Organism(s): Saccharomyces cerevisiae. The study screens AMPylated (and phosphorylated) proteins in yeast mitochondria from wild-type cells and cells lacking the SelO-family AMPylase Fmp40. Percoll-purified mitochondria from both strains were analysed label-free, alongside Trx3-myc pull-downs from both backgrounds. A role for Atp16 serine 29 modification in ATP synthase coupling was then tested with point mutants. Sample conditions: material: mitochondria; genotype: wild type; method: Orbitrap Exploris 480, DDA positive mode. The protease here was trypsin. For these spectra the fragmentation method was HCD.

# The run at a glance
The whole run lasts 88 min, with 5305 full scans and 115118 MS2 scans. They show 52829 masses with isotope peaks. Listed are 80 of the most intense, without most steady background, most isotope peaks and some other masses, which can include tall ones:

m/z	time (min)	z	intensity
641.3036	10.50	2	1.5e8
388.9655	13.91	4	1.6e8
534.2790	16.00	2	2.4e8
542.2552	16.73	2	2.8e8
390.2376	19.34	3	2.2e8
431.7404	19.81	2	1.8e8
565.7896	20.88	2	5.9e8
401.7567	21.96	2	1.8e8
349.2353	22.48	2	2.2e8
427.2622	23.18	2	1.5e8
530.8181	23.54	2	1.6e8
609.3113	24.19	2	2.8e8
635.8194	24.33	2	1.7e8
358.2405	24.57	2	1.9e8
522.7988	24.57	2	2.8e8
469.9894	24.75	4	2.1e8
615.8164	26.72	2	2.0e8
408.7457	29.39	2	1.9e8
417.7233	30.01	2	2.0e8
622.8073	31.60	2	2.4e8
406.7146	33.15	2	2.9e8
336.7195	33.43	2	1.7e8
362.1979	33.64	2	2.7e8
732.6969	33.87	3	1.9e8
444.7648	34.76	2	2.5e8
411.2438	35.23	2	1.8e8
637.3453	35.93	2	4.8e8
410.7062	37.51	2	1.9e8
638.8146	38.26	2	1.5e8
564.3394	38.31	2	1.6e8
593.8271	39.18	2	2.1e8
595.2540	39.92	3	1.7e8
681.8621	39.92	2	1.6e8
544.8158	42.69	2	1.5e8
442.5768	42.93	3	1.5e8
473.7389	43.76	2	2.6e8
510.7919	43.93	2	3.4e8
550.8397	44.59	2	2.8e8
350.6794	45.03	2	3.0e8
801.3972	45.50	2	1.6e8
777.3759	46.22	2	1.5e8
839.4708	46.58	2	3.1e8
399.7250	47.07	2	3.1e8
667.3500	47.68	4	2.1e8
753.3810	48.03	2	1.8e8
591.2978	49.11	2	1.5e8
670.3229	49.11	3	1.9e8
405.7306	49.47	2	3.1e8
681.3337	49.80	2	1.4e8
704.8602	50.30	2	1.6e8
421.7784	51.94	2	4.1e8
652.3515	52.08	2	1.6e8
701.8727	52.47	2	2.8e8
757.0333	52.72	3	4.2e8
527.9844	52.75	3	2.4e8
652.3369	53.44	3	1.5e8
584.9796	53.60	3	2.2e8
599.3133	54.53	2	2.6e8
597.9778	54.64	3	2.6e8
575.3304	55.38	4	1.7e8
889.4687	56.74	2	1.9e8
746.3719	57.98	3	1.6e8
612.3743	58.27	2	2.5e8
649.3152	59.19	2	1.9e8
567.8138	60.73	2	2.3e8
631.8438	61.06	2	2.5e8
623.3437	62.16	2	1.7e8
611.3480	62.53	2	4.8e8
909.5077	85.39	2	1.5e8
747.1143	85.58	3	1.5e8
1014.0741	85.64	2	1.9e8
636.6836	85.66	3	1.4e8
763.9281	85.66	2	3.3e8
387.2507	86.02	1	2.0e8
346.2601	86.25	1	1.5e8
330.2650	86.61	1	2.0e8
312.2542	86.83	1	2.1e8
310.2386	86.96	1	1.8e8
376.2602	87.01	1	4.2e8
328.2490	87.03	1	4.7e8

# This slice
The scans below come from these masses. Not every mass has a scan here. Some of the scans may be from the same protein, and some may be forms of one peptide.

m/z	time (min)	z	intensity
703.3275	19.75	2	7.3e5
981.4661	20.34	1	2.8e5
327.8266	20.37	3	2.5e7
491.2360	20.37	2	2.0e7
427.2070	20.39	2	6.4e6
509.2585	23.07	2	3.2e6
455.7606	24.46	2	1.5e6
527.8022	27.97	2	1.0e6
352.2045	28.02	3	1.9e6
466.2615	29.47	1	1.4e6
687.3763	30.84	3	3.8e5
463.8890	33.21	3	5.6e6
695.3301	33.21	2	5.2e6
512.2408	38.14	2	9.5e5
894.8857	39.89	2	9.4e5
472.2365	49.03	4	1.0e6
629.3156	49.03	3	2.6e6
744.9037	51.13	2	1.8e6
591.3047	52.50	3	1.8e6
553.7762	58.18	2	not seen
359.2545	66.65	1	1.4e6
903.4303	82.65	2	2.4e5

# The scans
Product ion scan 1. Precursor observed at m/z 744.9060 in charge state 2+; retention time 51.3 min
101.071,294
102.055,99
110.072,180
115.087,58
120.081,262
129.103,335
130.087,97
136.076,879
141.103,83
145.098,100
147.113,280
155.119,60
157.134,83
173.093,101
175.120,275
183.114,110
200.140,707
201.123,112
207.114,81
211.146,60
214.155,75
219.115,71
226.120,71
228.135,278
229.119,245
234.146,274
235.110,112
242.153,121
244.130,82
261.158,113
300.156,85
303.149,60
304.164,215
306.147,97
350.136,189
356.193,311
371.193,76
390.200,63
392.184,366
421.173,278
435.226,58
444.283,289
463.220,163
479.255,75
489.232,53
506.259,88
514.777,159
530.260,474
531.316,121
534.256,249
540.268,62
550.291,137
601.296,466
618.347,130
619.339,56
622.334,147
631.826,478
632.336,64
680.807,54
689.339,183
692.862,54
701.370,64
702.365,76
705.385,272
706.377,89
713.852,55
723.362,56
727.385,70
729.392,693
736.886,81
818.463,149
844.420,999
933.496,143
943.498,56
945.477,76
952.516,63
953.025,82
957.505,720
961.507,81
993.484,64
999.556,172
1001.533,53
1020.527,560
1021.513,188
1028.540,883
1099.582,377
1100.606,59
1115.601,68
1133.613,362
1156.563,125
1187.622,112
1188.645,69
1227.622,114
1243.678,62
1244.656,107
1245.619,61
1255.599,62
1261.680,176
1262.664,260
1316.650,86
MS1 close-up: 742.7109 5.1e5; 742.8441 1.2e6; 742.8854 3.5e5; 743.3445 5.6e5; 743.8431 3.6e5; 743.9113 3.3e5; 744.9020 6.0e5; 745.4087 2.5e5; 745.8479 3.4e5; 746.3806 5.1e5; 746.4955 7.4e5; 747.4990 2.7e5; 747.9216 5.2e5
Candidates, best first:
#1 NIQLSDLSSSPLSK (confidence 0.90)
Fragment matches:
Imm-Q	101.071
y1-18	129.103
y1-17	130.087
y1	147.113
a2	200.140
b2	228.135
y2	234.146
b3	356.193
y4	444.283
y5	531.316
y6	618.347
y12-18(2+)	622.334
y7	705.385
y8	818.463
y9	933.496
y10	1020.527
y11-18	1115.601
y11	1133.613
y12-17	1244.656
y12	1261.680

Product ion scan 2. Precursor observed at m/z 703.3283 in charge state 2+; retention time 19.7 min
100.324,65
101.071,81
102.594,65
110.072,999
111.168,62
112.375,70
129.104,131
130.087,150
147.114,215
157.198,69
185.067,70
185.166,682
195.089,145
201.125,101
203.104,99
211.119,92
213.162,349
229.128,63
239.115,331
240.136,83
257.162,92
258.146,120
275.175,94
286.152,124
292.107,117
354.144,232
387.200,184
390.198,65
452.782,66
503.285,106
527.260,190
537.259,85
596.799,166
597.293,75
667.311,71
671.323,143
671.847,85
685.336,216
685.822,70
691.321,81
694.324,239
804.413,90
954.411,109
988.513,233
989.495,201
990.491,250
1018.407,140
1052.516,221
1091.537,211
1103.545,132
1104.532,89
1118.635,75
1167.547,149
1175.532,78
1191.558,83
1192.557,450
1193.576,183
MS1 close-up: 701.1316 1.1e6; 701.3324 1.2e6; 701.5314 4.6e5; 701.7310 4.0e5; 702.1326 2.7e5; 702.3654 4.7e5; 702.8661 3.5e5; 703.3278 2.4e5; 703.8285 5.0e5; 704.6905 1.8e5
Candidates, best first:
#1 HTDPTFGM[+15.9949]DLQK (confidence 0.99)
Fragment matches:
Imm-Q	101.071
Imm-H	110.072
y1-18	129.104
y1-17	130.087
y1	147.114
a2	211.119
b2	239.115
y2-18	257.162
y2-17	258.146
y2	275.175
b3	354.144
y4	503.285
precursor-18(2+)	694.324
y9-64	988.513
b9	1018.407
y9	1052.516
y10-64	1103.545
y10	1167.547

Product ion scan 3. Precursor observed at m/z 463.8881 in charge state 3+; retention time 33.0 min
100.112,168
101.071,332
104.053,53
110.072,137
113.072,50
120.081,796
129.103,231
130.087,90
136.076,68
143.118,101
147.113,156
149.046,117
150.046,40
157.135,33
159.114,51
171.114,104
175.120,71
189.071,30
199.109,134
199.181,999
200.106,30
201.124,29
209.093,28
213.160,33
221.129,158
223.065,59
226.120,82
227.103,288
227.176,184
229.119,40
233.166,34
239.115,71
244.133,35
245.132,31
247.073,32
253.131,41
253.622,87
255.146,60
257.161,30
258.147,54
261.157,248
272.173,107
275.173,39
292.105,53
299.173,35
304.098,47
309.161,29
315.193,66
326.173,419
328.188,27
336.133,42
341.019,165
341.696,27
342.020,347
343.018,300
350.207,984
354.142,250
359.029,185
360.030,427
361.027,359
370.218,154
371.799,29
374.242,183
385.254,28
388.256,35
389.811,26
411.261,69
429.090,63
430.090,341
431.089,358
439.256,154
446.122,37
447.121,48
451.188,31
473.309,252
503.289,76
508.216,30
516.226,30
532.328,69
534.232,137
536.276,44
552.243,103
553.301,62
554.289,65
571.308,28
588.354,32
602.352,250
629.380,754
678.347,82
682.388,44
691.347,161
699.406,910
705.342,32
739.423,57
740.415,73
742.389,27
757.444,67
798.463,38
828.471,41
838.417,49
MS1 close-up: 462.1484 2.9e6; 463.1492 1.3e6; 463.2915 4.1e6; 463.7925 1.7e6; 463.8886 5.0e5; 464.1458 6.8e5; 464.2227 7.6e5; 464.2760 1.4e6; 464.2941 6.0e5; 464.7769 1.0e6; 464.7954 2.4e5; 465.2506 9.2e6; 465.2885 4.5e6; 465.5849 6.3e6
Against scan 2, this peptide measures about 16.00 Da lighter. Shared peaks include scan 2's b2, b3, y1, y2 and y4.
Candidates, best first:
#1 HTDPTFGMDLQK (confidence 0.99)
Fragment matches:
Imm-Q	101.071
Imm-M	104.053
Imm-H	110.072
Imm-F	120.081
y1-18	129.103
y1-17	130.087
y1	147.113
b2	239.115
y2-18	257.161
y2-17	258.147
y2	275.173
b3-18	336.133
b3	354.142
y3	388.256
y4	503.289
b5-18	534.232
b5	552.243
y6	691.347
y7	838.417

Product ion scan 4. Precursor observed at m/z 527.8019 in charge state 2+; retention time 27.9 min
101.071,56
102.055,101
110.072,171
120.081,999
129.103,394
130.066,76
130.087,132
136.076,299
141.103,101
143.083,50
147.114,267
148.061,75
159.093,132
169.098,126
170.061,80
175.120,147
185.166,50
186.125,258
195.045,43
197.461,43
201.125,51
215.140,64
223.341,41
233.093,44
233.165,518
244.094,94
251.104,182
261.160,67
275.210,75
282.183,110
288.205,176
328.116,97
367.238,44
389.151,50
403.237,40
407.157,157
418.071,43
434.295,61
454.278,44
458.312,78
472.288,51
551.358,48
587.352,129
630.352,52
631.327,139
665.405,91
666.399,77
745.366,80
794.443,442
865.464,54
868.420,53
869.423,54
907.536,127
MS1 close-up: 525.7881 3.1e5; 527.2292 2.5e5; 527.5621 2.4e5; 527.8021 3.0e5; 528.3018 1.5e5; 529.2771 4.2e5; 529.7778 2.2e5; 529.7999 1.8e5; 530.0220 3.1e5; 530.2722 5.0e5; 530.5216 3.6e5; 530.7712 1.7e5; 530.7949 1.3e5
Candidates, best first:
#1 FIENYLKK (confidence 0.99)
Fragment matches:
Imm-E	102.055
Imm-F	120.081
y1-18	129.103
y1-17	130.087
Imm-Y	136.076
y1	147.114
a2	233.165
int. EN	244.094
b2	261.160
y2	275.210
int. ENY	407.157
y4	551.358
y5	665.405
y6	794.443
y7	907.536

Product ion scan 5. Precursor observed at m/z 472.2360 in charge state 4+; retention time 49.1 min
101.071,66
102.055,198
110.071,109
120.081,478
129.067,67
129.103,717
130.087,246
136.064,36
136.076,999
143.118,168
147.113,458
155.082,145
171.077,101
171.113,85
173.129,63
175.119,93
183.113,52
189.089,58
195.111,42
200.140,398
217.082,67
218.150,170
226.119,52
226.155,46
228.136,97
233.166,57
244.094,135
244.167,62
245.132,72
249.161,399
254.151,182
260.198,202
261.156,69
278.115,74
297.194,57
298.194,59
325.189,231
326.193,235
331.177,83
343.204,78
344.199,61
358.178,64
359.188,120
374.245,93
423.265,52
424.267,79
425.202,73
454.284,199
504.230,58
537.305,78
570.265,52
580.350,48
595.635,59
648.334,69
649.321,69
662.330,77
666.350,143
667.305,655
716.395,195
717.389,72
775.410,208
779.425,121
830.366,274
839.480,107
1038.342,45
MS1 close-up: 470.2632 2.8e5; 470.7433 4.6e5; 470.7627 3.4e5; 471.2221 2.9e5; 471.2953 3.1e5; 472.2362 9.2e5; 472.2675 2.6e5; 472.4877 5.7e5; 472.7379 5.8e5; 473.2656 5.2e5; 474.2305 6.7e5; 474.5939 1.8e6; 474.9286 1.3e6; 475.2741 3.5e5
Candidates, best first:
#1 TDNKDEEKFIENYLK (confidence 0.99)
Fragment matches:
Imm-E	102.055
Imm-F	120.081
y1-18	129.103
y1-17	130.087
Imm-Y	136.076
y1	147.113
a2	189.089
b2	217.082
y2	260.198
y3	423.265
y4	537.305
y14(3+)	595.635
y5-18	648.334
y5-17	649.321
y5	666.350
y6	779.425

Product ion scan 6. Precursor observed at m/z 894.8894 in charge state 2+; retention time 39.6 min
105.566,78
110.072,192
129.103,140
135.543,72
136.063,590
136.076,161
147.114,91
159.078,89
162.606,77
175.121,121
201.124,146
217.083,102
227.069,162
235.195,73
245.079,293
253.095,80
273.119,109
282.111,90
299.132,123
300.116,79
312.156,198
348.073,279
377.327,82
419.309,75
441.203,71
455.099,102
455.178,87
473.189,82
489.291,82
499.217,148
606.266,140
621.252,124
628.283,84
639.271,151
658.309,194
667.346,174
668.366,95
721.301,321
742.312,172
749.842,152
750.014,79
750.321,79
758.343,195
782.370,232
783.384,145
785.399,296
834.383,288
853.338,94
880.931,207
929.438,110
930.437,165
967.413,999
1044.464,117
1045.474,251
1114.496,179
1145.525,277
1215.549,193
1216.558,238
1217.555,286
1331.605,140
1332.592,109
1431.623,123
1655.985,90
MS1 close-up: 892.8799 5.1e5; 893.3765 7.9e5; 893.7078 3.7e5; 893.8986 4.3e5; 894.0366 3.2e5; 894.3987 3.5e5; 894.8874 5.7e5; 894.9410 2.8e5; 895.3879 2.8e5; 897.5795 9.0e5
Candidates, best first:
#1 EDIDTTFPQDQHDID (confidence 0.99)
Fragment matches:
Imm-H	110.072
a2	217.083
b2-18	227.069
b2	245.079
b4-18	455.178
b4	473.189
y4	499.217
int. PQDQH	606.266
int. PQDQHD	721.301
y6	742.312
y7-17	853.338
y8	967.413
y9	1114.496
y10	1215.549
y10 isotope	1216.558
y10 2nd isotope	1217.555
y12	1431.623

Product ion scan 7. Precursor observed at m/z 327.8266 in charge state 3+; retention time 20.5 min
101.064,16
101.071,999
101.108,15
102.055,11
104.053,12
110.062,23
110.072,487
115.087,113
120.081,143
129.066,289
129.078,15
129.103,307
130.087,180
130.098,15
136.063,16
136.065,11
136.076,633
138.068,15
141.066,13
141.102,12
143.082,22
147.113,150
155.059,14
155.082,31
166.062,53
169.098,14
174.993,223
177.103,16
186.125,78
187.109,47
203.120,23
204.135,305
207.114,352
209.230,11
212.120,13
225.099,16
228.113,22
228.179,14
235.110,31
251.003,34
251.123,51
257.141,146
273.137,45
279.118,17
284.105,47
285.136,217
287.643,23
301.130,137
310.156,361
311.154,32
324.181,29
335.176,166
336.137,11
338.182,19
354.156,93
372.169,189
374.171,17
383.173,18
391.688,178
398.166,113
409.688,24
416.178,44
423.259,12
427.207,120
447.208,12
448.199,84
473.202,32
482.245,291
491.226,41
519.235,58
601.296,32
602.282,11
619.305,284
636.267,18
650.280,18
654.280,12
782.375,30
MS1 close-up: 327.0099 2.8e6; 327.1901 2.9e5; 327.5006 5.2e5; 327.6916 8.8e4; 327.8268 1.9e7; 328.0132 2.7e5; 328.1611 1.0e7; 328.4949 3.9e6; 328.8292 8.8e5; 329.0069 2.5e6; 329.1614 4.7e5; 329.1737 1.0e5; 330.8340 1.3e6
Candidates, best first:
#1 GAAYHFMGK (confidence 0.99)
Fragment matches:
a2	101.071
Imm-K	101.108
Imm-M	104.053
Imm-H	110.072
int. AA-28	115.087
Imm-F	120.081
b2	129.066
y1-18	129.103
y1-17	130.087
Imm-Y	136.076
int. AA	143.082
y1	147.113
y2-18	186.125
y2-17	187.109
y2	204.135
int. AY-28	207.114
int. AY	235.110
int. FM-28	251.123
int. HF-28	257.141
int. YH-28	273.137
int. FM	279.118
int. HF	285.136
int. YH	301.130
y5(2+)	310.156
y3	335.176
int. FMG	336.137
int. AYH	372.169
y6-17(2+)	383.173
y6(2+)	391.688
int. HFM	416.178
y7(2+)	427.207
int. YHF	448.199
int. HFMG	473.202
y4	482.245
int. AYHF	519.235
y5-17	602.282
y5	619.305
y6	782.375

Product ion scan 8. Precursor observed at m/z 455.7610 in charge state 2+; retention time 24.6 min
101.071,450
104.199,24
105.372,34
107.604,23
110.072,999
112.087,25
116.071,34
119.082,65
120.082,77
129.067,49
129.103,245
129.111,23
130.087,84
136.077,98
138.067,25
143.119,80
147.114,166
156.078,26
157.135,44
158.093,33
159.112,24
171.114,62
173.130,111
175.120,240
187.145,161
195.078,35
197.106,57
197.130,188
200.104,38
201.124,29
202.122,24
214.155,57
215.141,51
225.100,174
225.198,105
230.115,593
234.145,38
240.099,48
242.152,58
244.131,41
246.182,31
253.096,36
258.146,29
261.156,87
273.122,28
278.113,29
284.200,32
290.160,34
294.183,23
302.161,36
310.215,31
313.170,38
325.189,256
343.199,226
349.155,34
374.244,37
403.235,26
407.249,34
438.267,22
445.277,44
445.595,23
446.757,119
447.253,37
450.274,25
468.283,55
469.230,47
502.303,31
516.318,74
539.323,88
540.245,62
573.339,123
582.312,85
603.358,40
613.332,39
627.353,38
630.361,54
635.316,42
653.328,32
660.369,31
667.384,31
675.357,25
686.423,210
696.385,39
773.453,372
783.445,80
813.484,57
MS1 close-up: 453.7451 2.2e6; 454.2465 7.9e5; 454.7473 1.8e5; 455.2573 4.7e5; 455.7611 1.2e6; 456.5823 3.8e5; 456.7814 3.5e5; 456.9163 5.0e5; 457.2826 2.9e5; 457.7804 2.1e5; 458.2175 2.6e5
Candidates, best first:
#1 HSIGLLDR (confidence 0.99)
Fragment matches:
Imm-H	110.072
Imm-R-17	112.087
y1-17	158.093
y1	175.120
a2	197.106
b2	225.100
int. SIG	258.146
y2-17	273.122
int. IGL	284.200
y3	403.235
precursor-18(2+)	446.757
precursor-17(2+)	447.253
y4	516.318
y5	573.339
b6-18	603.358
y6	686.423
y7	773.453
Looks chimeric with: SLDHSIAQAAINK/3 at m/z 456.58, with y1 147.114, b2 201.124, y2 261.156, y3 374.244, y4 445.277, b5 540.245, b6 653.328

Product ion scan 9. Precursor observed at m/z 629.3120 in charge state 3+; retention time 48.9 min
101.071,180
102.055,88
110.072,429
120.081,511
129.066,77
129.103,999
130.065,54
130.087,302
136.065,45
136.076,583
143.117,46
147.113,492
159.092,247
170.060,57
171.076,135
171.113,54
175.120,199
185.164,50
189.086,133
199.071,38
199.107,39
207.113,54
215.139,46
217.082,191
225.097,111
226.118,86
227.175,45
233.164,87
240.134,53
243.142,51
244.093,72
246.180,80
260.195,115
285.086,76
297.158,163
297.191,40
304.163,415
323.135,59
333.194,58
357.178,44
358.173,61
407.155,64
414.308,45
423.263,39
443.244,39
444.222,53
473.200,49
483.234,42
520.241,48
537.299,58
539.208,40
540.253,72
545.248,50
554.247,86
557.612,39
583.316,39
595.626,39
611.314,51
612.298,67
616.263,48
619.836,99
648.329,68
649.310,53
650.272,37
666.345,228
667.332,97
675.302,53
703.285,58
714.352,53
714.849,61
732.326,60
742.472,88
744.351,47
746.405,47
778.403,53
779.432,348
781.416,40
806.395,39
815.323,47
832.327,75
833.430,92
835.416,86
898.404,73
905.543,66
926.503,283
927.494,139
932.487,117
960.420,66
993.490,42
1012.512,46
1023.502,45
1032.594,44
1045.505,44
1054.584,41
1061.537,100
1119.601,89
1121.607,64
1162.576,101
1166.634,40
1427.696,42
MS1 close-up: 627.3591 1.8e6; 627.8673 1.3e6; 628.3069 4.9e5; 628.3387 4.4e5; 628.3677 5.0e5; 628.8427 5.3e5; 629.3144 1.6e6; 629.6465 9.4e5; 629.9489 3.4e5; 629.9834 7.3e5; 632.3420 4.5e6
Same neutral mass as scan 5, at another charge and at about the same time. Shared peaks include that scan's b2, y1, y2, y3, y4, y5, y6 and y14(3+).
Candidates, best first:
#1 TDNKDEEKFIENYLK (confidence 0.99)
Fragment matches:
Imm-E	102.055
Imm-F	120.081
y1-18	129.103
y1-17	130.087
Imm-Y	136.076
y1	147.113
a2	189.086
b2-18	199.071
b2	217.082
y2	260.195
int. IEN	357.178
int. DNK	358.173
int. ENY	407.155
y3	423.263
y4	537.299
b9-18(2+)	545.248
b9(2+)	554.247
y9-18(2+)	583.316
y14(3+)	595.626
y5-18	648.329
y5-17	649.310
y5	666.345
b11(2+)	675.302
b6	703.285
y11(2+)	714.352
y11(2+) isotope	714.849
b12(2+)	732.326
y12(2+)	778.403
y6	779.432
b7	832.327
y13(2+)	835.416
y7	926.503
b8	960.420
y8	1054.584
y11	1427.696

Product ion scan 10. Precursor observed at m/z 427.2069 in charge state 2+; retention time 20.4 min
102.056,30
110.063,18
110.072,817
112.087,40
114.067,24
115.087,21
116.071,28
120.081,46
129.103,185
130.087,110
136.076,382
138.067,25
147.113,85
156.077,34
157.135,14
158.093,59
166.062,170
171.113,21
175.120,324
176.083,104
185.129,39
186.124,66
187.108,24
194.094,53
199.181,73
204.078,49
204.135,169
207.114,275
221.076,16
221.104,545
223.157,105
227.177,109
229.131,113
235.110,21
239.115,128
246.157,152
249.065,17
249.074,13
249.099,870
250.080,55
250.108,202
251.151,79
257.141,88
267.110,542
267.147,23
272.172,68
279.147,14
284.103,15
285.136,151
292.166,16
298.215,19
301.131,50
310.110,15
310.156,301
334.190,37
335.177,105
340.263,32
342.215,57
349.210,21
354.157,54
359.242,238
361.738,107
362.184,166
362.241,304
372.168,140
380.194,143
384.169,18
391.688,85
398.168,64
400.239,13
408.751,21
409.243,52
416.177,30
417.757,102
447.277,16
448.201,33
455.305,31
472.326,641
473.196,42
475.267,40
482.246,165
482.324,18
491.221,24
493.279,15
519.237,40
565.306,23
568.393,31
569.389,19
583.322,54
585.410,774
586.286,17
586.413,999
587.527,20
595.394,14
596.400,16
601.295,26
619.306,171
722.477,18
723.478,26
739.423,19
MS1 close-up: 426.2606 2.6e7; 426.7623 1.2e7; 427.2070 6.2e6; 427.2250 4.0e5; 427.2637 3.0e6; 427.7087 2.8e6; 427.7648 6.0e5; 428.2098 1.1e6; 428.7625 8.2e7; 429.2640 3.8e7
Against scan 7, this peptide measures about 128.06 Da lighter. The two peak together, so the shorter may have broken off the longer in the ion source. Recurring here: scan 7's y1, y2, y3, y4, y5, y5(2+) and y6(2+).
Candidates, best first:
#1 AYHFMGK (confidence 0.99)
Fragment matches:
Imm-H	110.072
Imm-F	120.081
y1-18	129.103
y1-17	130.087
Imm-Y	136.076
y1	147.113
y2-18	186.124
y2-17	187.108
y2	204.135
a2	207.114
b2	235.110
y5(2+)	310.156
y3	335.177
b6(2+)	354.157
b3	372.168
y6(2+)	391.688
int. HFM	416.177
int. YHF	448.201
int. HFMG	473.196
y4	482.246
b4	519.237
y5	619.306

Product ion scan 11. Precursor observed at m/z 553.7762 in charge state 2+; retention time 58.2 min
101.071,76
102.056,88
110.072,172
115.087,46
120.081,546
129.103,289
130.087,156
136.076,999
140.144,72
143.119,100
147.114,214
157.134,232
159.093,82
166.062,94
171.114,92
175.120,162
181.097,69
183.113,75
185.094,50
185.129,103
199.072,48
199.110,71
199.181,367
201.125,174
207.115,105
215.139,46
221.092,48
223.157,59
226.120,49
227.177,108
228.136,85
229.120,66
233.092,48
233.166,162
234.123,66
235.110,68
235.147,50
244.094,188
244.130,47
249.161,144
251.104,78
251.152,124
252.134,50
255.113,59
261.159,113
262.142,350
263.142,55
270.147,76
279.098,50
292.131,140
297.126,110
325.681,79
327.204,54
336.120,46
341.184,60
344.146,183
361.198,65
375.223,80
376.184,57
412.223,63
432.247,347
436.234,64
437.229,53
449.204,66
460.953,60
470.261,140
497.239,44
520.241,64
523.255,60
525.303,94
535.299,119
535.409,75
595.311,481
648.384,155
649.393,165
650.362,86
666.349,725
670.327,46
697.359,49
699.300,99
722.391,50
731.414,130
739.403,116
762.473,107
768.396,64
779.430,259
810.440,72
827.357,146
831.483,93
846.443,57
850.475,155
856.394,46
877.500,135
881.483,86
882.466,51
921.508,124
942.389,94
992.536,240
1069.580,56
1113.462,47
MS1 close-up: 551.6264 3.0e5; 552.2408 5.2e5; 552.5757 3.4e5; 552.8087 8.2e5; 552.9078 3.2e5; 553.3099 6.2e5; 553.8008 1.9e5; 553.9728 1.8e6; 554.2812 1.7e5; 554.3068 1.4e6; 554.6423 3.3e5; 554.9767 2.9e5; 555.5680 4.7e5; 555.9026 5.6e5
Candidates, best first:
#1 LHWFFN[+0.9840]GGK (confidence 0.75)
Fragment matches:
Imm-H	110.072
Imm-F	120.081
y1-18	129.103
y1-17	130.087
y1	147.114
Imm-W	159.093
a2	223.157
y3-17	244.130
b2	251.152
y3	261.159
y4	376.184
b3	437.229
y8(2+)	497.239
y5	523.255
y6	670.327
y7	856.394

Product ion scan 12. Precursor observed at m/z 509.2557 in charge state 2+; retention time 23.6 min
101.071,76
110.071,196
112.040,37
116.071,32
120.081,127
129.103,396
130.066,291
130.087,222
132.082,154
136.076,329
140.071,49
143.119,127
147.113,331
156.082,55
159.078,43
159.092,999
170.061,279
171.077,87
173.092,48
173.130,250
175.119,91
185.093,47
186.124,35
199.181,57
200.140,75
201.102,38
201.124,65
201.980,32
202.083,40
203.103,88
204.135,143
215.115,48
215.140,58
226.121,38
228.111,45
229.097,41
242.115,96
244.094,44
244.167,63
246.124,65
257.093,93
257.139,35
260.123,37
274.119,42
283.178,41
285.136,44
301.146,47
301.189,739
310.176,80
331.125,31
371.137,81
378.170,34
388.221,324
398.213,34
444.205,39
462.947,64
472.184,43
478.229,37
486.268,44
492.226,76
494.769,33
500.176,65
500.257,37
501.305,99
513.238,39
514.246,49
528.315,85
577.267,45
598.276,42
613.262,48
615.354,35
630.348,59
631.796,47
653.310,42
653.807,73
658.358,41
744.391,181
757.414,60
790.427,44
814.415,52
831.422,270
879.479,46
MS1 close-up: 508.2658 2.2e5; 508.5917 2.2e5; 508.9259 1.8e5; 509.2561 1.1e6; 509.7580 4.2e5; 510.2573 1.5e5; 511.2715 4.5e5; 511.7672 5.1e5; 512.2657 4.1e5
Candidates, best first:
#1 WSNELSPGK (confidence 0.99)
Fragment matches:
y1-18	129.103
y1-17	130.087
y1	147.113
Imm-W	159.092
int. LS-28	173.130
int. SP	185.093
y2-18	186.124
int. LS	201.124
int. SN	202.083
y2	204.135
int. SPG	242.115
int. NE	244.094
a2	246.124
b2	274.119
y3-18	283.178
y3	301.189
int. SNE	331.125
b3-17	371.137
y4	388.221
b4-17	500.176
y5	501.305
b5-17	613.262
y6	630.348
y7	744.391
y8	831.422

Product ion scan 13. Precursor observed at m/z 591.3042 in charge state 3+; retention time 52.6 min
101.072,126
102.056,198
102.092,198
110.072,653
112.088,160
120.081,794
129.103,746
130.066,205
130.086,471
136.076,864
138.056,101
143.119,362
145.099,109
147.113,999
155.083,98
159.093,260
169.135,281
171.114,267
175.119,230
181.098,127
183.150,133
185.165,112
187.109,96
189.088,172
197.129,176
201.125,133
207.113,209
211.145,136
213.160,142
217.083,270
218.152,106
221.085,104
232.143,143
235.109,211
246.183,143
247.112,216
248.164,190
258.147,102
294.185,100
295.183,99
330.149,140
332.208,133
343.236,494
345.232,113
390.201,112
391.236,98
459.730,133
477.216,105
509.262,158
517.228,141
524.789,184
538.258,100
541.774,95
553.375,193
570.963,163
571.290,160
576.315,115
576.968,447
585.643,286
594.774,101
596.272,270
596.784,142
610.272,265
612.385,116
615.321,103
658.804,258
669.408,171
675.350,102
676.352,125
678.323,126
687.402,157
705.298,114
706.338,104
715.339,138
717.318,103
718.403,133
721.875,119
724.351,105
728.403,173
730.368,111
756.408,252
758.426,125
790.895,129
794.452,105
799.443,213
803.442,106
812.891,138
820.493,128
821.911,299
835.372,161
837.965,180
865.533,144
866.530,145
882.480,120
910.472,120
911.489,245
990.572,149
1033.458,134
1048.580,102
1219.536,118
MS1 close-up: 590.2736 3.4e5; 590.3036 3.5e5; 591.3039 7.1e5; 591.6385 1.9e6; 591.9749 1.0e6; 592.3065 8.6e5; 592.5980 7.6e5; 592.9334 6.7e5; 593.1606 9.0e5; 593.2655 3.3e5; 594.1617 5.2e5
Candidates, best first: no peptide assigned

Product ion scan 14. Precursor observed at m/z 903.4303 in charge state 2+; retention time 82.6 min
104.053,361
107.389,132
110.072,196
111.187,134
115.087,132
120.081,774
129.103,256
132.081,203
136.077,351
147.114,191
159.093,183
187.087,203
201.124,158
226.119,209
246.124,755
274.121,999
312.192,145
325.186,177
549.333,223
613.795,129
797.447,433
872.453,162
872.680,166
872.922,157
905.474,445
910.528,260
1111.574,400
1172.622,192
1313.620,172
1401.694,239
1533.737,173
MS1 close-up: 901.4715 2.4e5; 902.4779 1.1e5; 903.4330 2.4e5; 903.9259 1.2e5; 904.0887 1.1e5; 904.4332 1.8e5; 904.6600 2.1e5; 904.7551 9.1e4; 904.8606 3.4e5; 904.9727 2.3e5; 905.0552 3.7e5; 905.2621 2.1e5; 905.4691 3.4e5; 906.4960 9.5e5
Candidates, best first:
#1 SWMNDDFITFSTTIK (confidence 0.99)
Fragment matches:
Imm-M	104.053
Imm-F	120.081
y1-18	129.103
y1	147.114
Imm-W	159.093
a2	246.124
b2	274.121
y5	549.333
y7	797.447
y8	910.528
y10	1172.622
y12	1401.694

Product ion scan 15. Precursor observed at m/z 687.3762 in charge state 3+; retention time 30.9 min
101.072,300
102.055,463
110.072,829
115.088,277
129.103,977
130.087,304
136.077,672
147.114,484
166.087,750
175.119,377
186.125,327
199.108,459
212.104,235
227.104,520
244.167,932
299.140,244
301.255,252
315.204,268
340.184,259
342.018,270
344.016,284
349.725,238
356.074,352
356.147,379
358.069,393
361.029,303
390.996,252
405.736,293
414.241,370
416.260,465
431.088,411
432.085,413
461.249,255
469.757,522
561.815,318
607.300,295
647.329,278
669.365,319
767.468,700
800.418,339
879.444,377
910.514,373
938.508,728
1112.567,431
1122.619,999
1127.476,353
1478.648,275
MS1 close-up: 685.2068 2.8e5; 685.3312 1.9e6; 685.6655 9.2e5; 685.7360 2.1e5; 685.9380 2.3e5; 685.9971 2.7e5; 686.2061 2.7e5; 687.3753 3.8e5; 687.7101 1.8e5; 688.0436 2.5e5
Candidates, best first:
#1 KERPGLQEPEEPEILAPK (confidence 0.90)
Fragment matches:
Imm-Q	101.072
Imm-E	102.055
y1-18	129.103
y1-17	130.087
y1	147.114
y2	244.167
y3	315.204
int. EPE	356.147
b3	414.241
b8-17(2+)	461.249
b8(2+)	469.757
y10(2+)	561.815
b11(2+)	647.329
y7	767.468
a8	910.514
b8	938.508
y10	1122.619

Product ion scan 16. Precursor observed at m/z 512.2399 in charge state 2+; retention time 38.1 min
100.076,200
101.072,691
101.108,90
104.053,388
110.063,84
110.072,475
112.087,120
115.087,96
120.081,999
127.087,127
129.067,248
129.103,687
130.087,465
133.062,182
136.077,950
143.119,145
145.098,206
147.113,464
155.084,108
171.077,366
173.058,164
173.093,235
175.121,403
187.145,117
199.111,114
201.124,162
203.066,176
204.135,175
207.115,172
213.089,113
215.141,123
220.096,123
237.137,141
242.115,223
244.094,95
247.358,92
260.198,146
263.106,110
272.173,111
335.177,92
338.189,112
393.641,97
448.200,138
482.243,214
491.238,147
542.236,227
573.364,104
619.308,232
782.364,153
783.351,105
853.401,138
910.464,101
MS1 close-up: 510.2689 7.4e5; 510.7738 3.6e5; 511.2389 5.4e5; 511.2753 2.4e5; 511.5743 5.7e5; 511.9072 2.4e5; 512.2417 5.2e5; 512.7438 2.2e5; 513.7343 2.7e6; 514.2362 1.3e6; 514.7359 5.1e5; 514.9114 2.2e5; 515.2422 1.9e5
Relative to scan 7, this peptide measures about 42.01 Da heavier. The peaks in common include that scan's y1, y2, y3, y4, y5 and y6. Moved by the same mass: that scan's b2 to 171.077.
Candidates, best first:
#1 [+42.0106]-GAAYHFMGK (confidence 0.99)
Fragment matches:
Imm-K	101.108
Imm-M	104.053
Imm-H	110.072
Imm-F	120.081
y1-18	129.103
y1-17	130.087
Imm-Y	136.077
y1	147.113
b2	171.077
y2	204.135
b3	242.115
y3	335.177
int. YHF	448.200
y4	482.243
b5	542.236
y5	619.308
y6	782.364
y7	853.401

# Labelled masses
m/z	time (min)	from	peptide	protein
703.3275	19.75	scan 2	HTDPTFGM[+15.9949]DLQK	FMP46
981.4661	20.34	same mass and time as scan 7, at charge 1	GAAYHFMGK	ATP19
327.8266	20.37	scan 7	GAAYHFMGK	ATP19
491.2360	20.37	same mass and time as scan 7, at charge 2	GAAYHFMGK	ATP19
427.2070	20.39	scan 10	AYHFMGK	ATP19
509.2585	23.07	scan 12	WSNELSPGK	SAM50
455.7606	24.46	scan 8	HSIGLLDR	YLR283W
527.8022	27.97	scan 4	FIENYLKK	ATP19
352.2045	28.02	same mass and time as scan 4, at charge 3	FIENYLKK	ATP19
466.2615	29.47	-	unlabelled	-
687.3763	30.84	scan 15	KERPGLQEPEEPEILAPK	YLR283W
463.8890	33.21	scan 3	HTDPTFGMDLQK	FMP46
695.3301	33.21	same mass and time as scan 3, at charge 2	HTDPTFGMDLQK	FMP46
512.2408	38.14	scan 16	[+42.0106]-GAAYHFMGK	ATP19
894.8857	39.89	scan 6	EDIDTTFPQDQHDID	YLR283W
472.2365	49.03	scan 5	TDNKDEEKFIENYLK	ATP19
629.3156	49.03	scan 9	TDNKDEEKFIENYLK	ATP19
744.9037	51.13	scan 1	NIQLSDLSSSPLSK	YLR283W
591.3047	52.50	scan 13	unlabelled	-
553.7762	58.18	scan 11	LHWFFN[+0.9840]GGK (uncertain)	SAM50, if the peptide is right
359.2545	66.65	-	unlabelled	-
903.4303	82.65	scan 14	SWMNDDFITFSTTIK	SAM50

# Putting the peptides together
- Scans 1, 6, 8 and 15: 4 peptides of Uncharacterized protein YLR283W, mitochondrial (YLR283W, Q05867). These scans cover residues 45-58, 74-81 and 282-314 of its 314 residues.
- Scans 4, 5, 7, 9, 10 and 16: 4 peptides of ATP synthase subunit K, mitochondrial (ATP19, P81451). These scans cover residues 2-10 and 46-61 of its 68 residues.
- Scans 12 and 14: 2 peptides of Sorting assembly machinery 50 kDa subunit (SAM50, P53969). These scans cover residues 301-309 and 322-336 of its 484 residues. Scan 11 may belong here too.